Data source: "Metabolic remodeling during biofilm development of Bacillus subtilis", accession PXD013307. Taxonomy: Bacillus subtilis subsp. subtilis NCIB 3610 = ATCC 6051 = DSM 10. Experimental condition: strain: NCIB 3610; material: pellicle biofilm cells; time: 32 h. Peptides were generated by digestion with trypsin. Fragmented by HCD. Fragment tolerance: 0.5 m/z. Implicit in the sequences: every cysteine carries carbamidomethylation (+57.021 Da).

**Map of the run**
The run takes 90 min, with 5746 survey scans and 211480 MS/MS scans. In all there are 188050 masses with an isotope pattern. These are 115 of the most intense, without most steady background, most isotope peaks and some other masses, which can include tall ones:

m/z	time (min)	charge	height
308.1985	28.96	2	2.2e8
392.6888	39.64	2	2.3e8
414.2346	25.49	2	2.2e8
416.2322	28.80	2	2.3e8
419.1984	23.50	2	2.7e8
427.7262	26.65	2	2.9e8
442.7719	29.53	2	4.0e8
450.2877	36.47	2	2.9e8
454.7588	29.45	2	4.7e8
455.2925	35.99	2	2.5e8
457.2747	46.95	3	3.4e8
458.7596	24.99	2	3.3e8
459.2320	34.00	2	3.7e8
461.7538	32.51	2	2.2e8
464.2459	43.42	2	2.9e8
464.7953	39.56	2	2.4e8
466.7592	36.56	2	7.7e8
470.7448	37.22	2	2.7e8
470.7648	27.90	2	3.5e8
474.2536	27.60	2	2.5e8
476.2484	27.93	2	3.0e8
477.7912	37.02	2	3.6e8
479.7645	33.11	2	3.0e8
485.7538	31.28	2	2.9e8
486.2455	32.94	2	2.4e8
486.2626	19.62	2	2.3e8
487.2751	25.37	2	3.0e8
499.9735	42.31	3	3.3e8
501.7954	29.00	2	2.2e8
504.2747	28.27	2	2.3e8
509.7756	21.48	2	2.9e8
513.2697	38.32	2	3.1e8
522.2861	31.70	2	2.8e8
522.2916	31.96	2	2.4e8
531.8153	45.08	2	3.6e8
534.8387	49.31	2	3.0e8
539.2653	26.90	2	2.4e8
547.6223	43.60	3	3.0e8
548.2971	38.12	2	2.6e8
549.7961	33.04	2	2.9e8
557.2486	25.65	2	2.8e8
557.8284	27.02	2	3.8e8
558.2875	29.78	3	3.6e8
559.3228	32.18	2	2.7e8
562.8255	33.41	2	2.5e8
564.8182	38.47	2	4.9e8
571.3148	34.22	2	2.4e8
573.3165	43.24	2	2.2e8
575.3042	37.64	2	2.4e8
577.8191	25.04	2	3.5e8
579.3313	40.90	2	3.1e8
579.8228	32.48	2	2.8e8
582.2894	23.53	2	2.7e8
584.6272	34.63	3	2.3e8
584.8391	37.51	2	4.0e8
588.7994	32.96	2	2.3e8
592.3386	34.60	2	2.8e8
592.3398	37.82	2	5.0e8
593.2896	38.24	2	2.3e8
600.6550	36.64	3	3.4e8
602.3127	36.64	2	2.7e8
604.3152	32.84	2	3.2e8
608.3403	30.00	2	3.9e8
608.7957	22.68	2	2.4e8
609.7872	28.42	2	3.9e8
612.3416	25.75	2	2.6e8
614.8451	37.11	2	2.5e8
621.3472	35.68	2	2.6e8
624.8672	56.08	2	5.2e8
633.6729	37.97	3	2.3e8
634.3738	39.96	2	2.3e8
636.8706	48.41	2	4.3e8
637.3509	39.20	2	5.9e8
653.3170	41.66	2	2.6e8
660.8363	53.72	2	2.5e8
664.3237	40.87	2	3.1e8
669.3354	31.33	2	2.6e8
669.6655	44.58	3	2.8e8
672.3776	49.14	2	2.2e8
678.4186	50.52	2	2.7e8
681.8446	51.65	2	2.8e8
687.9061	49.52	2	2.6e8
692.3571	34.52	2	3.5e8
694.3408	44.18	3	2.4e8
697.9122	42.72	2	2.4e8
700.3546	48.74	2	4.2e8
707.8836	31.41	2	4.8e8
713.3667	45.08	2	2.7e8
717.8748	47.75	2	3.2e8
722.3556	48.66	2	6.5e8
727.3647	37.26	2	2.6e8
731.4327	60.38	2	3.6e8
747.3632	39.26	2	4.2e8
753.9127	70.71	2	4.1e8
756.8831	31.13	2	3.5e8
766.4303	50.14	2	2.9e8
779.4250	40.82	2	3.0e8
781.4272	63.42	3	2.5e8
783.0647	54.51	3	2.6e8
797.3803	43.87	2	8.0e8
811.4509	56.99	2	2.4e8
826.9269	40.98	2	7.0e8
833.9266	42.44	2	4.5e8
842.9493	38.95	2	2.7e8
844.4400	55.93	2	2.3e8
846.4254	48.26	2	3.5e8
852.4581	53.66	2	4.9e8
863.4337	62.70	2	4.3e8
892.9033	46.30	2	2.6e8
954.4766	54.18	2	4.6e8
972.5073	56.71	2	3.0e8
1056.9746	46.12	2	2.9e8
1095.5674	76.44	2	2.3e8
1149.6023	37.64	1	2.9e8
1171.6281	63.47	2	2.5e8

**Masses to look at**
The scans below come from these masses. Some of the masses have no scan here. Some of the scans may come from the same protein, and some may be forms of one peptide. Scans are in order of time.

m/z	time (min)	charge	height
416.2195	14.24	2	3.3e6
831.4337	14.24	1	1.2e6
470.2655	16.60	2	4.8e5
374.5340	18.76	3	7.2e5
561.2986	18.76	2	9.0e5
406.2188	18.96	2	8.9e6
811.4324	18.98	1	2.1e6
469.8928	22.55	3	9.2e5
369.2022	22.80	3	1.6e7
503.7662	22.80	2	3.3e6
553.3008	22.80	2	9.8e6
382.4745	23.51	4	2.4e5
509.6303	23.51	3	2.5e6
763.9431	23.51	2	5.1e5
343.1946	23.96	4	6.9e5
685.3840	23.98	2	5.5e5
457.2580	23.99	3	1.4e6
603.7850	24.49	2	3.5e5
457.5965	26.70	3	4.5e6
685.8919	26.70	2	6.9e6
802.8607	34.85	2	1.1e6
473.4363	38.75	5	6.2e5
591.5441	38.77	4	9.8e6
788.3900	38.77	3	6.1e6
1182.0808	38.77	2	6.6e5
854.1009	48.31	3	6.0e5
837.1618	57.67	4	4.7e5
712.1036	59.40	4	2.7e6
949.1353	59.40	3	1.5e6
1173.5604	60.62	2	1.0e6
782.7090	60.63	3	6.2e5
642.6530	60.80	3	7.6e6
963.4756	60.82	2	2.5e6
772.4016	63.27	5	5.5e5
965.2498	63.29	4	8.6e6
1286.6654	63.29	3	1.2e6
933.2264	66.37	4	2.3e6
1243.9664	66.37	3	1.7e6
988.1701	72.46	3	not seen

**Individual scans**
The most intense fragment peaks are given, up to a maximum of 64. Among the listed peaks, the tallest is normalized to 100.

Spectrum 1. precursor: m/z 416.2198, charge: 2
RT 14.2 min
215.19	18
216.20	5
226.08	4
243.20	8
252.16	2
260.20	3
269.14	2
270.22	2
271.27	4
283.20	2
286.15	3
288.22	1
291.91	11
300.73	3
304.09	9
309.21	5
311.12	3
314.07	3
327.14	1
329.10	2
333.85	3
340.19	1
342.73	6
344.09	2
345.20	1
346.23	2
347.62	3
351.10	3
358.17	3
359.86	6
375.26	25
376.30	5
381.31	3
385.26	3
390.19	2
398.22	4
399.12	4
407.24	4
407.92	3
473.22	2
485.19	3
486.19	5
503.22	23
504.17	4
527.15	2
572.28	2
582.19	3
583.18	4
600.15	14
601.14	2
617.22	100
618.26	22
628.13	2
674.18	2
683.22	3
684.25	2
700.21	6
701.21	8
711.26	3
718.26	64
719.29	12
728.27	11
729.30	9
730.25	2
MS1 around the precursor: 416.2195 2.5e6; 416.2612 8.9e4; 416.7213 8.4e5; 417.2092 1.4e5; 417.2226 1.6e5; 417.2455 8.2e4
Best hit: LTNQAER
Match probability: 99%
Source protein: Serine--tRNA ligase (serS, P37464)
Interpreted peaks:
  617.22 y5
  718.26 y6
  375.26 y3
  503.22 y4
  618.26 y5 isotope
  215.19 b2
  600.15 y5-NH3
  719.29 y6 isotope
  304.09 y2
  701.21 y6-NH3
  486.19 y4-NH3
  376.30 y3 isotope
  504.17 y4 isotope
  358.17 y3-NH3
  286.15 y2-H2O
  311.12 b3-H2O
  485.19 y4-H2O
  601.14 y5-NH3 isotope

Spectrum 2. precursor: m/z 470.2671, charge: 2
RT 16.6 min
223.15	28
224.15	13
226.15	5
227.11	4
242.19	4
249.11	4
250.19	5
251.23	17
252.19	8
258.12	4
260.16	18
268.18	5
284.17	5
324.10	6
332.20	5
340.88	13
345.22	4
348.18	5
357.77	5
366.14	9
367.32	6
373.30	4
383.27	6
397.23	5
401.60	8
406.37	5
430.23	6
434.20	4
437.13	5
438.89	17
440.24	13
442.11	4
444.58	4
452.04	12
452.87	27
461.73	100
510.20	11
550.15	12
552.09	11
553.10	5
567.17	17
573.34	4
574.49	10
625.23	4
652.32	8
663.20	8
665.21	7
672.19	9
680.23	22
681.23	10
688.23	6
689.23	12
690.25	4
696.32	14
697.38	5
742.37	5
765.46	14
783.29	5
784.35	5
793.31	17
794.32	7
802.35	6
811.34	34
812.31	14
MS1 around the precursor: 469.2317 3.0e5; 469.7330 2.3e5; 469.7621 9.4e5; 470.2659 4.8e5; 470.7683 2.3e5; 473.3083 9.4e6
Best hit: KDADHIIK
Match probability: 99%
Source protein: Serine--tRNA ligase (serS, P37464)
Interpreted peaks:
  461.73 parent-H2O(2+)
  811.34 y7
  680.23 b6
  260.16 y2
  567.17 b5
  793.31 b7
  812.31 y7 isotope
  696.32 y6
  550.15 b5-NH3
  510.20 y4
  681.23 b6 isotope
  663.20 b6-NH3
  430.23 b4
  697.38 y6 isotope
  242.19 y2-H2O
  373.30 y3
  625.23 y5

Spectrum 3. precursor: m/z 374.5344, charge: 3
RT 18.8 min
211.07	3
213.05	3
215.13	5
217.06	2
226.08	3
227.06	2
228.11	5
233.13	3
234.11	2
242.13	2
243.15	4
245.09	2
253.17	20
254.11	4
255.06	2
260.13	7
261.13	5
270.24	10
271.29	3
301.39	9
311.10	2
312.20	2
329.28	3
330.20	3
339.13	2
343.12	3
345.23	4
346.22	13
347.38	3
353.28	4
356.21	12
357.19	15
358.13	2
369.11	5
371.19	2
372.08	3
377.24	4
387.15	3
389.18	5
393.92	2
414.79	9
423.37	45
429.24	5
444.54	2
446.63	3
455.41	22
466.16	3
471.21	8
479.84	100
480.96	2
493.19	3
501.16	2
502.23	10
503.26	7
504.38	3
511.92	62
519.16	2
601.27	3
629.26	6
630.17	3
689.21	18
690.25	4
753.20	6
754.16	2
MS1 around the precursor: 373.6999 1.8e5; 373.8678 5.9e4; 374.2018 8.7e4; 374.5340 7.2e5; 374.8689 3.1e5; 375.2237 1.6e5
Best hit: VLRPYM(+15.99)GNR
Match probability: 99%
Source protein: Serine--tRNA ligase (serS, P37464)
Interpreted peaks:
  511.92 y8(2+)
  455.41 y7(2+)
  346.22 y3
  753.20 y6
  629.26 b5
  369.11 b3
  493.19 y4
  466.16 b4
  213.05 b2
  630.17 b5 isotope
  754.16 y6 isotope

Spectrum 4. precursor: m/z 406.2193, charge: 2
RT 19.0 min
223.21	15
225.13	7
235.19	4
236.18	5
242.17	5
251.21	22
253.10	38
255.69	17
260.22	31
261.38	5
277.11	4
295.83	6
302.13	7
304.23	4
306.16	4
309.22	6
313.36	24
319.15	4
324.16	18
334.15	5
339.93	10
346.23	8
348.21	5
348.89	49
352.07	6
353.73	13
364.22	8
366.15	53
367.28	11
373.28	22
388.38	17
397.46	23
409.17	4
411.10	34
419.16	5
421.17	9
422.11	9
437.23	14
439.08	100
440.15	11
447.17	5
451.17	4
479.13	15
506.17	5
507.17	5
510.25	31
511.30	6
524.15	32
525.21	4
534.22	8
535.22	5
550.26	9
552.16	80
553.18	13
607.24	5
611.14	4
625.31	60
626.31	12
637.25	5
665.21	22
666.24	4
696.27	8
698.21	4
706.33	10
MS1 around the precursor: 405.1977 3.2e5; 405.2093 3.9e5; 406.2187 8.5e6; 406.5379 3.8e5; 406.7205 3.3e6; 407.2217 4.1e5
Against scan 2, this peptide measures about 128.10 Da lighter. The peaks in common include scan 2's y2, y3, y4, y5 and y6. Shifted by that mass: scan 2's b4 to 302.13 (b3 here), b5 to 439.08 (b4 here), b6 to 552.16 (b5 here), b7 to 665.21 (b6 here).
Best hit: DADHIIK
Match probability: 99%
Source protein: Serine--tRNA ligase (serS, P37464)
Interpreted peaks:
  439.08 b4
  552.16 b5
  625.31 y5
  348.89 y6(2+)
  260.22 y2
  510.25 y4
  313.36 y5(2+)
  665.21 b6
  373.28 y3
  255.69 y4(2+)
  553.18 b5 isotope
  626.31 y5 isotope
  440.15 b4 isotope
  421.17 b4-H2O
  534.22 b5-H2O
  696.27 y6
  302.13 b3
  511.30 y4 isotope
  607.24 y5-H2O
  242.17 y2-H2O
  637.25 a6
  666.24 b6 isotope

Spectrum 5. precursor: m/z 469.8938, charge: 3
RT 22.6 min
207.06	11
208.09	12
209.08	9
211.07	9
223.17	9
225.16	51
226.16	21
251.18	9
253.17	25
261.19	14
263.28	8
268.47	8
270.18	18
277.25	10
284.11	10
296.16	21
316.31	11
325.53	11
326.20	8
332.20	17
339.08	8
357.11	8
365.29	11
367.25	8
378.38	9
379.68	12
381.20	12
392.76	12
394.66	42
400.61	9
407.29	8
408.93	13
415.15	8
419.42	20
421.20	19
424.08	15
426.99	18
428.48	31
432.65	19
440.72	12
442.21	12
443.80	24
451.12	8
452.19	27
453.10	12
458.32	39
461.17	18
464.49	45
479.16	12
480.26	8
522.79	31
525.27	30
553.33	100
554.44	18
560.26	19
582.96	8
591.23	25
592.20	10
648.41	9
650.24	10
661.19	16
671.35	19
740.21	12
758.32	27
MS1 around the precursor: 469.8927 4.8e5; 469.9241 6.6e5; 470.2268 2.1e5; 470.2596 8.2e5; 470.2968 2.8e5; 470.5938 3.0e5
Best hit: not identified

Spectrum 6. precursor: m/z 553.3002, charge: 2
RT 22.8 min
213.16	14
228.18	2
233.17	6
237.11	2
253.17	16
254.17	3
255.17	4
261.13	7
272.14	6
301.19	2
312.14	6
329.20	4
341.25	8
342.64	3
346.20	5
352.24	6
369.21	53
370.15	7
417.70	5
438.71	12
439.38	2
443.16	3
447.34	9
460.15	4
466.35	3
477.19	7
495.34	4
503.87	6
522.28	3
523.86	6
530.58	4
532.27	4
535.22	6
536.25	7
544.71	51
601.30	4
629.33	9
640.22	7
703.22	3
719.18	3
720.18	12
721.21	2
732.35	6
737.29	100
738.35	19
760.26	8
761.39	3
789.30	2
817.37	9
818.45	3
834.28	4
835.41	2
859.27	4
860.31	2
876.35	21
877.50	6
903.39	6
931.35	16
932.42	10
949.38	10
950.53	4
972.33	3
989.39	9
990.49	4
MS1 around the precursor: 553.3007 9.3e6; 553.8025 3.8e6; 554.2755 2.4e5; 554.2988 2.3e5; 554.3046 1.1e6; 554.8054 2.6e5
Against scan 3, this peptide measures about 16.00 Da lighter. Shared peaks include that scan's b2, b3, b4, b5 and y3. Shifted by that mass, divided by the ion's charge: that scan's y4 to 477.19, y6 to 737.29, y7(2+) to 447.34.
Best hit: VLRPYMGNR
Match probability: 99%
Source protein: Serine--tRNA ligase (serS, P37464)
Interpreted peaks:
  737.29 y6
  369.21 b3
  544.71 parent-H2O(2+)
  876.35 y7-NH3
  738.35 y6 isotope
  931.35 b8
  213.16 b2
  720.18 y6-NH3
  932.42 b8 isotope
  817.37 b7
  989.39 y8-NH3
  447.34 y7(2+)
  629.33 b5
  760.26 b6
  341.25 a3
  477.19 y4
  370.15 b3 isotope
  640.22 y5
  352.24 b3-NH3
  272.14 y2-NH3
  877.50 y7-NH3 isotope
  732.35 a6
  346.20 y3
  329.20 y3-NH3
  460.15 y4-NH3
  601.30 a5
  990.49 y8-NH3 isotope
  761.39 b6 isotope
  466.35 b4
  818.45 b7 isotope
  721.21 y6-NH3 isotope

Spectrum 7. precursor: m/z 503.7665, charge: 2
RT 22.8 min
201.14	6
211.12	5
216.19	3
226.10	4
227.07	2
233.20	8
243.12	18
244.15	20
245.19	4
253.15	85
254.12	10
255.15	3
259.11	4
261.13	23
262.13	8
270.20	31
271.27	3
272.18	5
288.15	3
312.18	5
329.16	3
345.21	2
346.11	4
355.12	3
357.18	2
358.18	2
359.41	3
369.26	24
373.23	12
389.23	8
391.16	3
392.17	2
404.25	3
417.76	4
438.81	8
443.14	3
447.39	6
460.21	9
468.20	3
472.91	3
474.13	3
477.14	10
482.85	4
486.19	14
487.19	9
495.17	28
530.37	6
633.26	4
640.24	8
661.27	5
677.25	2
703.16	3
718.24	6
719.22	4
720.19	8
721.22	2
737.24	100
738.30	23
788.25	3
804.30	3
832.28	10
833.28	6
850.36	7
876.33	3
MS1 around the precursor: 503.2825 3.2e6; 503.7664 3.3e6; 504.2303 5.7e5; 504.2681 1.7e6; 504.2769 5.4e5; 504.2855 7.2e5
Relative to scan 6, this peptide measures about 99.07 Da lighter. The two peak together, so the shorter may have broken off the longer in the ion source. Shared peaks include that scan's y3, y4, y5 and y6. Shifted by that mass: that scan's b3 to 270.20 (b2 here), b5 to 530.37 (b4 here), b6 to 661.27 (b5 here), b7 to 718.24 (b6 here), b8 to 832.28 (b7 here).
Best hit: LRPYMGNR
Match probability: 99%
Source protein: Serine--tRNA ligase (serS, P37464)
Interpreted peaks:
  737.24 y6
  253.15 b2-NH3
  270.20 b2
  369.26 y6(2+)
  738.30 y6 isotope
  477.14 y4
  832.28 b7
  460.21 y4-NH3
  640.24 y5
  720.19 y6-NH3
  833.28 b7 isotope
  718.24 b6
  530.37 b4
  661.27 b5
  346.11 y3
  633.26 a5
  876.33 y7-NH3
  329.16 y3-NH3
  804.30 a7
  721.22 y6-NH3 isotope

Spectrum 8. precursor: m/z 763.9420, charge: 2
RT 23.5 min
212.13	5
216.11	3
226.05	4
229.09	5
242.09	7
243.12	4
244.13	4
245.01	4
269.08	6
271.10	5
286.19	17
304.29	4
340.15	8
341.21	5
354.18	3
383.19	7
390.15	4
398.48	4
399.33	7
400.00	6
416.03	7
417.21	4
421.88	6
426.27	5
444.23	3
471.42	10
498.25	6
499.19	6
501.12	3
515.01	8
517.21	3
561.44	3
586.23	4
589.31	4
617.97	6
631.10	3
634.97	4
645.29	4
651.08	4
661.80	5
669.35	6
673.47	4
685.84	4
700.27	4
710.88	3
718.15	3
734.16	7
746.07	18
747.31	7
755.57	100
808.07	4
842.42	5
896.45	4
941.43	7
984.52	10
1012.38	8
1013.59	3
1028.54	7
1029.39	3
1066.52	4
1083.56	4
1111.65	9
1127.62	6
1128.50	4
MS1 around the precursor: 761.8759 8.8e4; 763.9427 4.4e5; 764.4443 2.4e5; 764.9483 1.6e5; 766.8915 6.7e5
Best hit: RNEVSQQVAVLKR
Match probability: 99%
Source protein: Serine--tRNA ligase (serS, P37464)
Interpreted peaks:
  286.19 y2-NH3
  984.52 a9
  471.42 y8(2+) or b8(2+)
  1111.65 b10
  515.01 y9(2+) or y4
  1012.38 b9
  1028.54 y9
  383.19 b3-NH3
  1127.62 y10
  400.00 b3
  499.19 b4
  842.42 b7
  271.10 b2
  1128.50 y10 isotope
  1029.39 y9 isotope

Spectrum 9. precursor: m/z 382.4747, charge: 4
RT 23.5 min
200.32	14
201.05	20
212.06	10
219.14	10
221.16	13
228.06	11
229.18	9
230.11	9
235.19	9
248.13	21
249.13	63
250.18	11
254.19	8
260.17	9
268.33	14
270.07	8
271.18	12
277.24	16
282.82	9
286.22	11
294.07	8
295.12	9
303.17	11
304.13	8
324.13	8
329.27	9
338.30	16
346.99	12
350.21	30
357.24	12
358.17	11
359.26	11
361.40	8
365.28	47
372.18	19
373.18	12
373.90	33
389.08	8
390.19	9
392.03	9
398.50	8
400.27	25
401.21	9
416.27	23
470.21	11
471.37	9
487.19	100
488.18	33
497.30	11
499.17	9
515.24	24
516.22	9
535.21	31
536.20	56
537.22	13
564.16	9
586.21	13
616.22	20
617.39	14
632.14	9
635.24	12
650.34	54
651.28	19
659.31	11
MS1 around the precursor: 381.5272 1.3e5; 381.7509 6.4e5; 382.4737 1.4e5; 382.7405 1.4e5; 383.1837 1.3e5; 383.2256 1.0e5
Same neutral mass as scan 8, at another charge and at about the same time. The peaks in common include scan 8's b2, b3 and b4.
Best hit: RNEVSQQVAVLKR
Match probability: 99%
Source protein: Serine--tRNA ligase (serS, P37464)
Interpreted peaks:
  400.27 b3
  515.24 y4
  416.27 y3
  586.21 b5 or y5
  271.18 b2
  303.17 y2
  401.21 b3 isotope
  499.17 b4
  516.22 y4 isotope

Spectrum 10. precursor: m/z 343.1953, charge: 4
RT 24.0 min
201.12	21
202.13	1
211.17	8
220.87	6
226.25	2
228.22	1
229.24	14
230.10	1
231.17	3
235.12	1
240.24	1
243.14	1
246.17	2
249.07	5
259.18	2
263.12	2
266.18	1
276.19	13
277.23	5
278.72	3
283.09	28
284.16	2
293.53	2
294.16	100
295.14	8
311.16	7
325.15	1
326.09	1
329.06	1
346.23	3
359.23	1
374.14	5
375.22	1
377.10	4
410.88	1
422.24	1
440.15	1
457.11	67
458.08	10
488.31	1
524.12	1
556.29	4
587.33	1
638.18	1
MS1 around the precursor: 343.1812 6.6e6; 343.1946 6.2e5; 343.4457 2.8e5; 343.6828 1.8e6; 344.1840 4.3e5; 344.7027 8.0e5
Best hit: QHQFNKVELVK
Match probability: 99%
Source protein: Serine--tRNA ligase (serS, P37464)
Interpreted peaks:
  294.16 y5(2+)
  229.24 y2-NH3
  249.07 b2-NH3
  377.10 b3-NH3
  246.17 y2

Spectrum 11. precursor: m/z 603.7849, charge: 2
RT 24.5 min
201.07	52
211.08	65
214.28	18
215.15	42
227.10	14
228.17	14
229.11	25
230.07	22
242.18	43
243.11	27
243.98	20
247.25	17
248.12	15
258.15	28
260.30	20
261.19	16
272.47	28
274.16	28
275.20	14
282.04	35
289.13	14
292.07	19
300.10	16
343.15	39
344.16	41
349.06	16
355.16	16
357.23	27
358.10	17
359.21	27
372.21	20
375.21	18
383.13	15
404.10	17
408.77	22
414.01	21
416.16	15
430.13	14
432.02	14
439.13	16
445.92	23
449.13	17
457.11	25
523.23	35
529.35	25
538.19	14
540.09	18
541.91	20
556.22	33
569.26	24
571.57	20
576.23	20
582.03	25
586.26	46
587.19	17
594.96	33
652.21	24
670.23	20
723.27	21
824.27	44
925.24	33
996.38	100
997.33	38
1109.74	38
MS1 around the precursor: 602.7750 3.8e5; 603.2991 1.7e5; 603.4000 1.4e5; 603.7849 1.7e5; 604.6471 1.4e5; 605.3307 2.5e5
Best hit: PLATTAEGCMR
Match probability: 99%
Source protein: Inositol 2-dehydrogenase/D-chiro-inositol 3-dehydrogenase (iolG, P26935)
Interpreted peaks:
  996.38 y9
  211.08 b2
  824.27 y7
  997.33 y9 isotope
  1109.74 y10
  523.23 y4
  282.04 b3
  594.96 parent-H2O(2+)
  925.24 y8
  652.21 y5
  723.27 y6
  449.13 y3-NH3
  355.16 a4
  383.13 b4
  289.13 y2-NH3

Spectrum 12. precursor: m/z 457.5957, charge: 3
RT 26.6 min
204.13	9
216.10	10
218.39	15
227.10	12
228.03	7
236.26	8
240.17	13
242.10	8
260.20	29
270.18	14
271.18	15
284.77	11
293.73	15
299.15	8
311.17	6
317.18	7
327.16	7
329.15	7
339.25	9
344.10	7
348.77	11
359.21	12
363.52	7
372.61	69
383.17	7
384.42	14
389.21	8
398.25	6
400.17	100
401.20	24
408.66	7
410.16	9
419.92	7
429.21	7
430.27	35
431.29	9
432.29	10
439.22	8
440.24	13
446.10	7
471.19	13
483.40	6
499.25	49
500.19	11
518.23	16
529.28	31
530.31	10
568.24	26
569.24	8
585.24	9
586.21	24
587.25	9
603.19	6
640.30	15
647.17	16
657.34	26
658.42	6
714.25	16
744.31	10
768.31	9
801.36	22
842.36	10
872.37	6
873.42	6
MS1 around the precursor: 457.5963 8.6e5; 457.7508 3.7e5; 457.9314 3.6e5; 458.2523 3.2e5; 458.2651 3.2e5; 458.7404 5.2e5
Compared with scan 8, this peptide measures about 156.10 Da lighter. The peaks in common include that scan's b2, b3, b4 and b7. Moved by the same mass: that scan's y9 to 872.37 (y8 here).
Best hit: RNEVSQQVAVLK
Match probability: 99%
Source protein: Serine--tRNA ligase (serS, P37464)
Interpreted peaks:
  400.17 b3
  499.25 b4
  430.27 y4
  529.28 y5
  260.20 y2
  657.34 y6
  568.24 b5-H2O
  401.20 b3 isotope
  586.21 b5
  714.25 b6
  271.18 b2
  293.73 b5(2+)
  471.19 b8(2+) or a4
  359.21 y3
  348.77 b6-H2O(2+)
  500.19 b4 isotope
  842.36 b7
  530.31 y5 isotope
  431.29 y4 isotope
  587.25 b5 isotope
  242.10 y2-H2O
  329.15 y6(2+)
  383.17 b3-NH3
  658.42 y6 isotope
  872.37 y8

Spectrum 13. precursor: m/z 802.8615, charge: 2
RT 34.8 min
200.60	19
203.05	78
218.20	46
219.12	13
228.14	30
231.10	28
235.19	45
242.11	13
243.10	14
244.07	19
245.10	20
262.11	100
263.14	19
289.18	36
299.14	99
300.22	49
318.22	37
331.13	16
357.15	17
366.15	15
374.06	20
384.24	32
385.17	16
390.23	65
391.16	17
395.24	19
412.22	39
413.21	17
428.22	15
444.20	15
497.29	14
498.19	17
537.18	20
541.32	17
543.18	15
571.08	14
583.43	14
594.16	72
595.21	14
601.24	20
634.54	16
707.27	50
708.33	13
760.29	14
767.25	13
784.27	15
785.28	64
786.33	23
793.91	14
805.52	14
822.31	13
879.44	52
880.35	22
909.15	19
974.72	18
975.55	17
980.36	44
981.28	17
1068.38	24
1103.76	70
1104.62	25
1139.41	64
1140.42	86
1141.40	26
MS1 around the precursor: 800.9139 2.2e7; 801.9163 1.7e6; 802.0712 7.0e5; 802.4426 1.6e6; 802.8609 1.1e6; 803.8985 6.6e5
Best hit: VMSM(+15.99)CTGDLGFTAAK
Match probability: 99%
Source protein: Serine--tRNA ligase (serS, P37464)
Interpreted peaks:
  1140.42 y11
  203.05 a2
  594.16 y6
  390.23 y4
  879.44 y9
  707.27 y7
  218.20 y2
  980.36 y10
  412.22 y8(2+)
  318.22 b3
  289.18 y3
  231.10 b2
  1141.40 y11 isotope
  1068.38 b10
  537.18 y5
  391.16 y4 isotope
  981.28 y10 isotope
  571.08 y11(2+)
  793.91 parent-H2O(2+)
  595.21 y6 isotope
  822.31 y8

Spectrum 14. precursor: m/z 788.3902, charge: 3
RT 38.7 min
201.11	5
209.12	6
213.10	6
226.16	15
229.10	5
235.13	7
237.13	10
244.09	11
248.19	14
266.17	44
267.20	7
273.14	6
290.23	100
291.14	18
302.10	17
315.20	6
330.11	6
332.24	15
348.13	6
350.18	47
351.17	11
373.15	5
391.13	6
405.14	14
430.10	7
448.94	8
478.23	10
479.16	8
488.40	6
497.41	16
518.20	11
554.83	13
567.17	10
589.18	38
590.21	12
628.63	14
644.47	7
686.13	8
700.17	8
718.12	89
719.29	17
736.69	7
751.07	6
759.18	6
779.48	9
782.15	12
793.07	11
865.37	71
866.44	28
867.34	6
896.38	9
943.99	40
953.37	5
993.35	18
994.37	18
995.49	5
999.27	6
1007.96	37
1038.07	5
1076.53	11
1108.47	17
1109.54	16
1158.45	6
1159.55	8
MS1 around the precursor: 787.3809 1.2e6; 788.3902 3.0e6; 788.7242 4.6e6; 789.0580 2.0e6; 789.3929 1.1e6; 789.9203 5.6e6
Best hit: LVHKGEDLTDFDKFEALDDR
Match probability: 99%
Source protein: Serine--tRNA ligase (serS, P37464)
Interpreted peaks:
  290.23 y2
  718.12 y6
  865.37 y7
  350.18 b3
  589.18 y5
  1007.96 y17(2+)
  866.44 y7 isotope
  993.35 y8
  1108.47 y9 or b10
  719.29 y6 isotope
  497.41 b9(2+) or y8(2+)
  405.14 y3
  628.63 y10(2+) or b11(2+)
  554.83 b10(2+) or y9(2+)
  590.21 y5 isotope
  793.07 y13(2+)
  518.20 y4
  351.17 b3 isotope
  478.23 b4
  567.17 y14(3+)
  779.48 b7
  700.17 y6-H2O
  273.14 y2-NH3
  213.10 b2

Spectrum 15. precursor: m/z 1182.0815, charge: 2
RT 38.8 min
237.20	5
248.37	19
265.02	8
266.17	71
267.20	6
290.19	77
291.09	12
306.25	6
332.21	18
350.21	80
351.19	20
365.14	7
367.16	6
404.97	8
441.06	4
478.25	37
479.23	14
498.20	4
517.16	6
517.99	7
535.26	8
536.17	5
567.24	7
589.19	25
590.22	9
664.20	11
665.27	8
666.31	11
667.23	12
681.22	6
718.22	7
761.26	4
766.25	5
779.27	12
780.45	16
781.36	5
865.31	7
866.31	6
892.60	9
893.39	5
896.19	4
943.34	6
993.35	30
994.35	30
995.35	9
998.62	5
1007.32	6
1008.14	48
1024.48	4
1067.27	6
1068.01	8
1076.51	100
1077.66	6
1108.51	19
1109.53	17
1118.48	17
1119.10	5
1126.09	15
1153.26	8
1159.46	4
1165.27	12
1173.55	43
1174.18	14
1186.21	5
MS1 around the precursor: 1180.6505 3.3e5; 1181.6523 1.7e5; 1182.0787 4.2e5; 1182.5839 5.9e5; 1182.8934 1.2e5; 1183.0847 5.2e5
Same neutral mass as scan 14, in a different charge state and at about the same time. Recurring here: that scan's b3, b4, b7, y2, y3, y5, y6 and y7.
Best hit: LVHKGEDLTDFDKFEALDDR
Match probability: 99%
Source protein: Serine--tRNA ligase (serS, P37464)
Interpreted peaks:
  350.21 b3
  290.19 y2
  478.25 b4
  993.35 y8 or b9
  589.19 y5
  351.19 b3 isotope
  1108.51 y9 or b10
  332.21 b3-H2O
  479.23 b4 isotope
  779.27 b7
  664.20 b6
  590.22 y5 isotope
  892.60 b8
  404.97 y3
  535.26 b5
  865.31 y7
  718.22 y6
  943.34 y16(2+)
  517.16 b5-H2O
  1007.32 y17(2+)
  761.26 b7-H2O

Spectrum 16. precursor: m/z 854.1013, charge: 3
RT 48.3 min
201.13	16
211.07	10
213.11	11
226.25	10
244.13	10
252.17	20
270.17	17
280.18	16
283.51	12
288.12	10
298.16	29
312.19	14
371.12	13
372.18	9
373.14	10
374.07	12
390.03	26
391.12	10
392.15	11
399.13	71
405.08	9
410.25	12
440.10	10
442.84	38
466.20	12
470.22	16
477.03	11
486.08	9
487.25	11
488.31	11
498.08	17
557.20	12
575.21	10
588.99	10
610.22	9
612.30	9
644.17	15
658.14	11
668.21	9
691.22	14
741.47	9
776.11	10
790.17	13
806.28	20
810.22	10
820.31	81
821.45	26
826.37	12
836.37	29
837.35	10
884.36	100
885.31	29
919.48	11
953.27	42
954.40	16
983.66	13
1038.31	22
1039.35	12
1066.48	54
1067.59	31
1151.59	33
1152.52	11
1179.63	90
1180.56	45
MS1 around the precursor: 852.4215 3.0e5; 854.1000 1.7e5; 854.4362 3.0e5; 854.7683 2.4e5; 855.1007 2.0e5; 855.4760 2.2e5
Best hit: IREEDYFLIPTAEVPITNM(+15.99)HR
Match probability: 99%
Source protein: Serine--tRNA ligase (serS, P37464)
Interpreted peaks:
  884.36 y7
  1179.63 b9
  399.13 b3
  1066.48 b8
  1180.56 b9 isotope
  953.27 b7
  442.84 y7(2+)
  1151.59 a9
  1067.59 b8 isotope
  885.31 y7 isotope
  806.28 b6
  270.17 b2
  954.40 b7 isotope
  691.22 y12(2+)
  312.19 y2
  371.12 a3

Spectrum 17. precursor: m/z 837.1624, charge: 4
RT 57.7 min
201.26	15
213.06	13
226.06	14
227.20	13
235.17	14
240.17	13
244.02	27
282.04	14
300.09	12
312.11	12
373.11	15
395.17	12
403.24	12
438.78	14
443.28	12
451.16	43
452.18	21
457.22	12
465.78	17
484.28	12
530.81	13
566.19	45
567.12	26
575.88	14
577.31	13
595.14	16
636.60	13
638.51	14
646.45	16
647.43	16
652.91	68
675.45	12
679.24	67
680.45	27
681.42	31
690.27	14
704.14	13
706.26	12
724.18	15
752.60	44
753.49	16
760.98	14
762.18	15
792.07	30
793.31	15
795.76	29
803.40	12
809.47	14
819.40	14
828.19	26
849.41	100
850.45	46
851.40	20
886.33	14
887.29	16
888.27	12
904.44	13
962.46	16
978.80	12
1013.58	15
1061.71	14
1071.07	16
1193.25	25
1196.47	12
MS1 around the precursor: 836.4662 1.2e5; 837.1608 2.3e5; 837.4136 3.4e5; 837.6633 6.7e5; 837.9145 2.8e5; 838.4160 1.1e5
Best hit: WGEKPSFAYEPKPHWDIADELGILDFER
Match probability: 99%
Source protein: Serine--tRNA ligase (serS, P37464)
Interpreted peaks:
  849.41 y7
  652.91 b16(3+)
  679.24 y5
  850.45 y7 isotope
  566.19 y4
  752.60 b19(3+)
  451.16 y3
  244.02 b2
  962.46 y8
  373.11 b3
  886.33 b8-NH3
  760.98 y19(3+)
  226.06 b2-H2O or y3(2+)

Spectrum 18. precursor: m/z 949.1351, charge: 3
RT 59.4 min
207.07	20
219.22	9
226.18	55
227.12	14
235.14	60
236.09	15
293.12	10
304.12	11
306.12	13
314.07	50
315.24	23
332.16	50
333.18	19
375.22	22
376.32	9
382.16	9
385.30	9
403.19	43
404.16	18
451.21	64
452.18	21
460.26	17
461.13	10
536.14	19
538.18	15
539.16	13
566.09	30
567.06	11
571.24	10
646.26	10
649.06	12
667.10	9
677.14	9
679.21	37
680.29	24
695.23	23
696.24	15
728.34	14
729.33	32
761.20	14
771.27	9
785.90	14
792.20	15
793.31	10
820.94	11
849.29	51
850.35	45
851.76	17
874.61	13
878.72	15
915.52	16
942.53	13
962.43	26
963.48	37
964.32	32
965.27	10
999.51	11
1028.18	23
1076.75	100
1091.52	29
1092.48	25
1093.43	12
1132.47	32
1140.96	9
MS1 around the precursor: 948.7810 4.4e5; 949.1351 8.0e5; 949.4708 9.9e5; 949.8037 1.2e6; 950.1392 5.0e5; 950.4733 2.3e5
Relative to scan 17, this peptide measures about 500.24 Da lighter. Recurring here: that scan's y3, y5, y7 and y8.
Best hit: PSFAYEPKPHWDIADELGILDFER
Match probability: 99%
Source protein: Serine--tRNA ligase (serS, P37464)
Interpreted peaks:
  451.21 y3
  226.18 y3(2+)
  849.29 y7
  332.16 b3
  314.07 b3-H2O
  403.19 b4
  679.21 y5
  963.48 y16(2+)
  566.09 y4 or b5
  1091.52 y9
  962.43 y8
  1092.48 y9 isotope
  695.23 b6
  452.18 y3 isotope
  792.20 b7 or y6
  728.34 b12(2+)
  942.53 b16(2+)
  304.12 y2
  1140.96 y19(2+) or b20(2+)
  677.14 b6-H2O

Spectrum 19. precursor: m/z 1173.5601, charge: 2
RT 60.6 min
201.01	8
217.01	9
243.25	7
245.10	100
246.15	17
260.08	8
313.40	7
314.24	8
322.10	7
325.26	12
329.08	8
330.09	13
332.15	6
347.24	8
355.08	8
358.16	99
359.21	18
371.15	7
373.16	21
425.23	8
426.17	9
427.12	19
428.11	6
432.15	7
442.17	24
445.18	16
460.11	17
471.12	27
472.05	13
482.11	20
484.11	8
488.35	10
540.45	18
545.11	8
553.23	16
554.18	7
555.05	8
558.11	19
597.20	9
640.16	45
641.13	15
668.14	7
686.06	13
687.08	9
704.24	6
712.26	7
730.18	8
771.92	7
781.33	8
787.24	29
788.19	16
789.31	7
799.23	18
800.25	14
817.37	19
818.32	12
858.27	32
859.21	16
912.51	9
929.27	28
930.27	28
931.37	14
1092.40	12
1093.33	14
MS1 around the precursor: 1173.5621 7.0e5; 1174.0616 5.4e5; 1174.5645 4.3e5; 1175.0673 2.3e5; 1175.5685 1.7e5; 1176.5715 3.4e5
Best hit: DEILSGDSLPINYAAFSACFR
Match probability: 99%
Source protein: Serine--tRNA ligase (serS, P37464)
Interpreted peaks:
  245.10 b2
  358.16 b3
  640.16 y5
  858.27 y7
  787.24 y6
  929.27 y8
  471.12 b4
  482.11 y3
  817.37 b8
  558.11 b5
  799.23 b8-H2O
  359.21 b3 isotope
  788.19 y6 isotope
  553.23 y4
  859.21 y7 isotope
  641.13 y5 isotope
  330.09 a3
  818.32 b8 isotope
  1092.40 y9
  217.01 a2
  597.20 b6-H2O
  730.18 b7
  712.26 b7-H2O
  554.18 y4 isotope
  322.10 y2

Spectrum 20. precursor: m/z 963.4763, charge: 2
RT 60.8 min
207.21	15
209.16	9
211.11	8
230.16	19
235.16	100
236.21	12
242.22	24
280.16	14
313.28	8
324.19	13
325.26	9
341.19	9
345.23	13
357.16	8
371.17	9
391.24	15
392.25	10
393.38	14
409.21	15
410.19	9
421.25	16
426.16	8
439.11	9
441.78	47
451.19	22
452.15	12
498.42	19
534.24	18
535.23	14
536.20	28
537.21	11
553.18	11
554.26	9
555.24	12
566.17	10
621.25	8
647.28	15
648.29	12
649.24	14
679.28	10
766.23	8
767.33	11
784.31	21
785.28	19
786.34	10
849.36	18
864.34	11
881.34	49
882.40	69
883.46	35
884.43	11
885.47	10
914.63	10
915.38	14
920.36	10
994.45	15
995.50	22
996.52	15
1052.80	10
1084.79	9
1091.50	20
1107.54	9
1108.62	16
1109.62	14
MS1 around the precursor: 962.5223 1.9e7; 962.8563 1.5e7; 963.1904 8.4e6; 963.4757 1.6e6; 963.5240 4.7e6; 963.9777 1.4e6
Compared with scan 18, the neutral mass is about 919.45 Da lighter. Shared peaks include scan 18's y3, y5, y7 and y9.
Best hit: PHWDIADELGILDFER
Match probability: 99%
Source protein: Serine--tRNA ligase (serS, P37464)
Interpreted peaks:
  235.16 b2
  536.20 b4
  451.19 y3
  1091.50 y9
  849.36 y7
  421.25 b3
  207.21 a2
  649.24 b5
  537.21 b4 isotope
  566.17 y4
  679.28 y5
  621.25 a5

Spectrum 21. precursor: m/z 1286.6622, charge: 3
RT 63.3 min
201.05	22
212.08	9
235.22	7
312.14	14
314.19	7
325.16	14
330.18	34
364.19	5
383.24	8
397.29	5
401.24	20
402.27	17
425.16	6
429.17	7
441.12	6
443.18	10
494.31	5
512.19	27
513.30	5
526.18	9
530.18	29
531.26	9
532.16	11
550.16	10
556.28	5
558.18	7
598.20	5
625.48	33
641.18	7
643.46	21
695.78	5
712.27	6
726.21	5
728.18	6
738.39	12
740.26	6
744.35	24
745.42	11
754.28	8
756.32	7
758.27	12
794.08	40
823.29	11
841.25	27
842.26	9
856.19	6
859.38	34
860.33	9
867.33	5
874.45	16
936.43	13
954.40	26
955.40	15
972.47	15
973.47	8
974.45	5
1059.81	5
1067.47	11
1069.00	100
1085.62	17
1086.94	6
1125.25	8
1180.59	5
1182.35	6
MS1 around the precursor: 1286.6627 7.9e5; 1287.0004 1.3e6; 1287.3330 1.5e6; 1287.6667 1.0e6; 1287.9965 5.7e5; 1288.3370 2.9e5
Best hit: TVEAELDTILLSIPNIPHESVPVGETEDDNVEVRK
Match probability: 99%
Source protein: Serine--tRNA ligase (serS, P37464)
Interpreted peaks:
  1069.00 y19(2+)
  794.08 y14(2+)
  330.18 b3
  859.38 y7 or b8
  625.48 b6-H2O
  530.18 b5
  841.25 b8-H2O or y7-H2O
  512.19 b5-H2O
  954.40 b9-H2O
  744.35 y6
  201.05 b2
  643.46 b6 or b12(2+)
  401.24 b4
  1085.62 b10
  955.40 b9-H2O isotope
  972.47 b9
  312.14 b3-H2O
  758.27 b7
  1067.47 b10-H2O
  745.42 y6 isotope
  1125.25 y20(2+)
  383.24 b4-H2O
  973.47 b9 isotope
  1086.94 b20(2+)
  1182.35 y21(2+)
  740.26 b7-H2O
  1180.59 b11-H2O
  695.78 y12(2+)

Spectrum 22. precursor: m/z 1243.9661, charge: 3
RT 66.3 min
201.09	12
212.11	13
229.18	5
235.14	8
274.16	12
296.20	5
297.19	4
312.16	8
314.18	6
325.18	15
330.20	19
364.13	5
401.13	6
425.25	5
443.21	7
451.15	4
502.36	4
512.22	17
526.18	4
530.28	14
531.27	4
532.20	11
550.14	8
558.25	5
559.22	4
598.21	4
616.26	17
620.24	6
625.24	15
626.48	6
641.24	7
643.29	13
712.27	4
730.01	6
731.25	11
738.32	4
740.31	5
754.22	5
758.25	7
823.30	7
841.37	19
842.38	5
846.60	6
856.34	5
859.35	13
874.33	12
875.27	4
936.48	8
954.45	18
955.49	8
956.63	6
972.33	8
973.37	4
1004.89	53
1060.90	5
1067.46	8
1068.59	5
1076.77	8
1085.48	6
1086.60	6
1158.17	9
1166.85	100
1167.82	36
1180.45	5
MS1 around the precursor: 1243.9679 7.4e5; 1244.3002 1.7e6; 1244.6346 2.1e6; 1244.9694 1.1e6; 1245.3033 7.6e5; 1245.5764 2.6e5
Against scan 21, this peptide measures about 128.09 Da lighter. The peaks in common include scan 21's b2, b3, b4, b5, b7, b9 and b10. Shifted by that mass, divided by the ion's charge: that scan's y6 to 616.26 (y5 here), y19(2+) to 1004.89 (y18(2+) here), y20(2+) to 1060.90 (y19(2+) here).
Best hit: TVEAELDTILLSIPNIPHESVPVGETEDDNVEVR
Match probability: 99%
Source protein: Serine--tRNA ligase (serS, P37464)
Interpreted peaks:
  1166.85 y21(2+)
  1004.89 y18(2+)
  330.20 b3
  841.37 b8-H2O
  954.45 b9-H2O
  512.22 b5-H2O
  616.26 y5
  625.24 b6-H2O
  530.28 b5
  859.35 b8
  643.29 b6
  201.09 b2
  274.16 y2
  731.25 y6
  955.49 b9-H2O isotope
  972.33 b9
  1067.46 b10-H2O
  312.16 b3-H2O
  758.25 b7
  401.13 b4
  1085.48 b10
  842.38 b8-H2O isotope
  1068.59 b10-H2O isotope
  1060.90 y19(2+)
  531.27 b5 isotope
  973.37 b9 isotope
  502.36 y4
  598.21 y5-H2O

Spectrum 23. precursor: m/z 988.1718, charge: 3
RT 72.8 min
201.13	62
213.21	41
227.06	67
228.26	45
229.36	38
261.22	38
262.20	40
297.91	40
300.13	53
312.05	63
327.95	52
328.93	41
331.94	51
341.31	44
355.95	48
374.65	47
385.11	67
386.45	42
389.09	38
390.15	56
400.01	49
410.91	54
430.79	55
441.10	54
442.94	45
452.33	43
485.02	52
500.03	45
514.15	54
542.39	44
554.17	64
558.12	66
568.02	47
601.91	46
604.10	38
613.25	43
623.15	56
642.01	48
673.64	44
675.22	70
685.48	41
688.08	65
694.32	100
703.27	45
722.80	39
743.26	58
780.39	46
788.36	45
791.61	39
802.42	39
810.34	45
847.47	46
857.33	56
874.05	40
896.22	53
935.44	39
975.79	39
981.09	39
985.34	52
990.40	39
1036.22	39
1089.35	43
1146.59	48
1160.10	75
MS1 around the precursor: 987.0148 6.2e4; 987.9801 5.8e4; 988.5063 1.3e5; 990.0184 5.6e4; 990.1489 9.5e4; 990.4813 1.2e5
Best hit: unassigned

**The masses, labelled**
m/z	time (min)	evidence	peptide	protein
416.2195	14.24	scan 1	LTNQAER	serS
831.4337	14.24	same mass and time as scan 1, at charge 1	LTNQAER	serS
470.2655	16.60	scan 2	KDADHIIK	serS
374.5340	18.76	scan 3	VLRPYM(+15.99)GNR	serS
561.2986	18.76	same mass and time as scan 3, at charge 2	VLRPYM(+15.99)GNR	serS
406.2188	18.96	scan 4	DADHIIK	serS
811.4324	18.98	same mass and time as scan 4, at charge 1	DADHIIK	serS
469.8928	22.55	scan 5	unknown	-
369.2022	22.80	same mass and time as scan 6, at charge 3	VLRPYMGNR	serS
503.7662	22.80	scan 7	LRPYMGNR	serS
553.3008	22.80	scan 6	VLRPYMGNR	serS
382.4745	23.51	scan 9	RNEVSQQVAVLKR	serS
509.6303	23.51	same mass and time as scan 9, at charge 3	RNEVSQQVAVLKR	serS
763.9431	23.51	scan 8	RNEVSQQVAVLKR	serS
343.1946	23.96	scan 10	QHQFNKVELVK	serS
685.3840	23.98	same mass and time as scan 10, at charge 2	QHQFNKVELVK	serS
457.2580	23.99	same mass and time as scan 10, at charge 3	QHQFNKVELVK	serS
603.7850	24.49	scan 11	PLATTAEGCMR	iolG
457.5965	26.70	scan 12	RNEVSQQVAVLK	serS
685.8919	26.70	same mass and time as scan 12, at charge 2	RNEVSQQVAVLK	serS
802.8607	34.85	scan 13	VMSM(+15.99)CTGDLGFTAAK	serS
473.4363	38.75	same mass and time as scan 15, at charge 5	LVHKGEDLTDFDKFEALDDR	serS
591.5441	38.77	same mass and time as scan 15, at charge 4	LVHKGEDLTDFDKFEALDDR	serS
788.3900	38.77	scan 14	LVHKGEDLTDFDKFEALDDR	serS
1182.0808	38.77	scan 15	LVHKGEDLTDFDKFEALDDR	serS
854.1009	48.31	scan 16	IREEDYFLIPTAEVPITNM(+15.99)HR	serS
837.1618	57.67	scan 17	WGEKPSFAYEPKPHWDIADELGILDFER	serS
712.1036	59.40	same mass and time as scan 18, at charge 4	PSFAYEPKPHWDIADELGILDFER	serS
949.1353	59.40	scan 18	PSFAYEPKPHWDIADELGILDFER	serS
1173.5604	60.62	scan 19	DEILSGDSLPINYAAFSACFR	serS
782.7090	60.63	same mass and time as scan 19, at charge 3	DEILSGDSLPINYAAFSACFR	serS
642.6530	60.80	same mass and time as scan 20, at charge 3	PHWDIADELGILDFER	serS
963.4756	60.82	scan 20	PHWDIADELGILDFER	serS
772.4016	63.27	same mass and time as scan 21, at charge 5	TVEAELDTILLSIPNIPHESVPVGETEDDNVEVRK	serS
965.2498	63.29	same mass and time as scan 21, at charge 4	TVEAELDTILLSIPNIPHESVPVGETEDDNVEVRK	serS
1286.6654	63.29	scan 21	TVEAELDTILLSIPNIPHESVPVGETEDDNVEVRK	serS
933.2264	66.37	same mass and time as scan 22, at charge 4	TVEAELDTILLSIPNIPHESVPVGETEDDNVEVR	serS
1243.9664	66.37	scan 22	TVEAELDTILLSIPNIPHESVPVGETEDDNVEVR	serS
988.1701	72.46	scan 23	unknown	-

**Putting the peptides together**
- Scans 1, 2, 3, 4, 6, 7, 8, 9, 10, 12, 13, 14, 15, 16, 17, 18, 19, 20, 21 and 22: 17 peptides of Serine--tRNA ligase (serS, P37464). These scans cover residues 18-37, 52-64, 67-74, 92-154, 221-262, 278-288, 302-308, 319-333 and 412-420 of its 425 residues.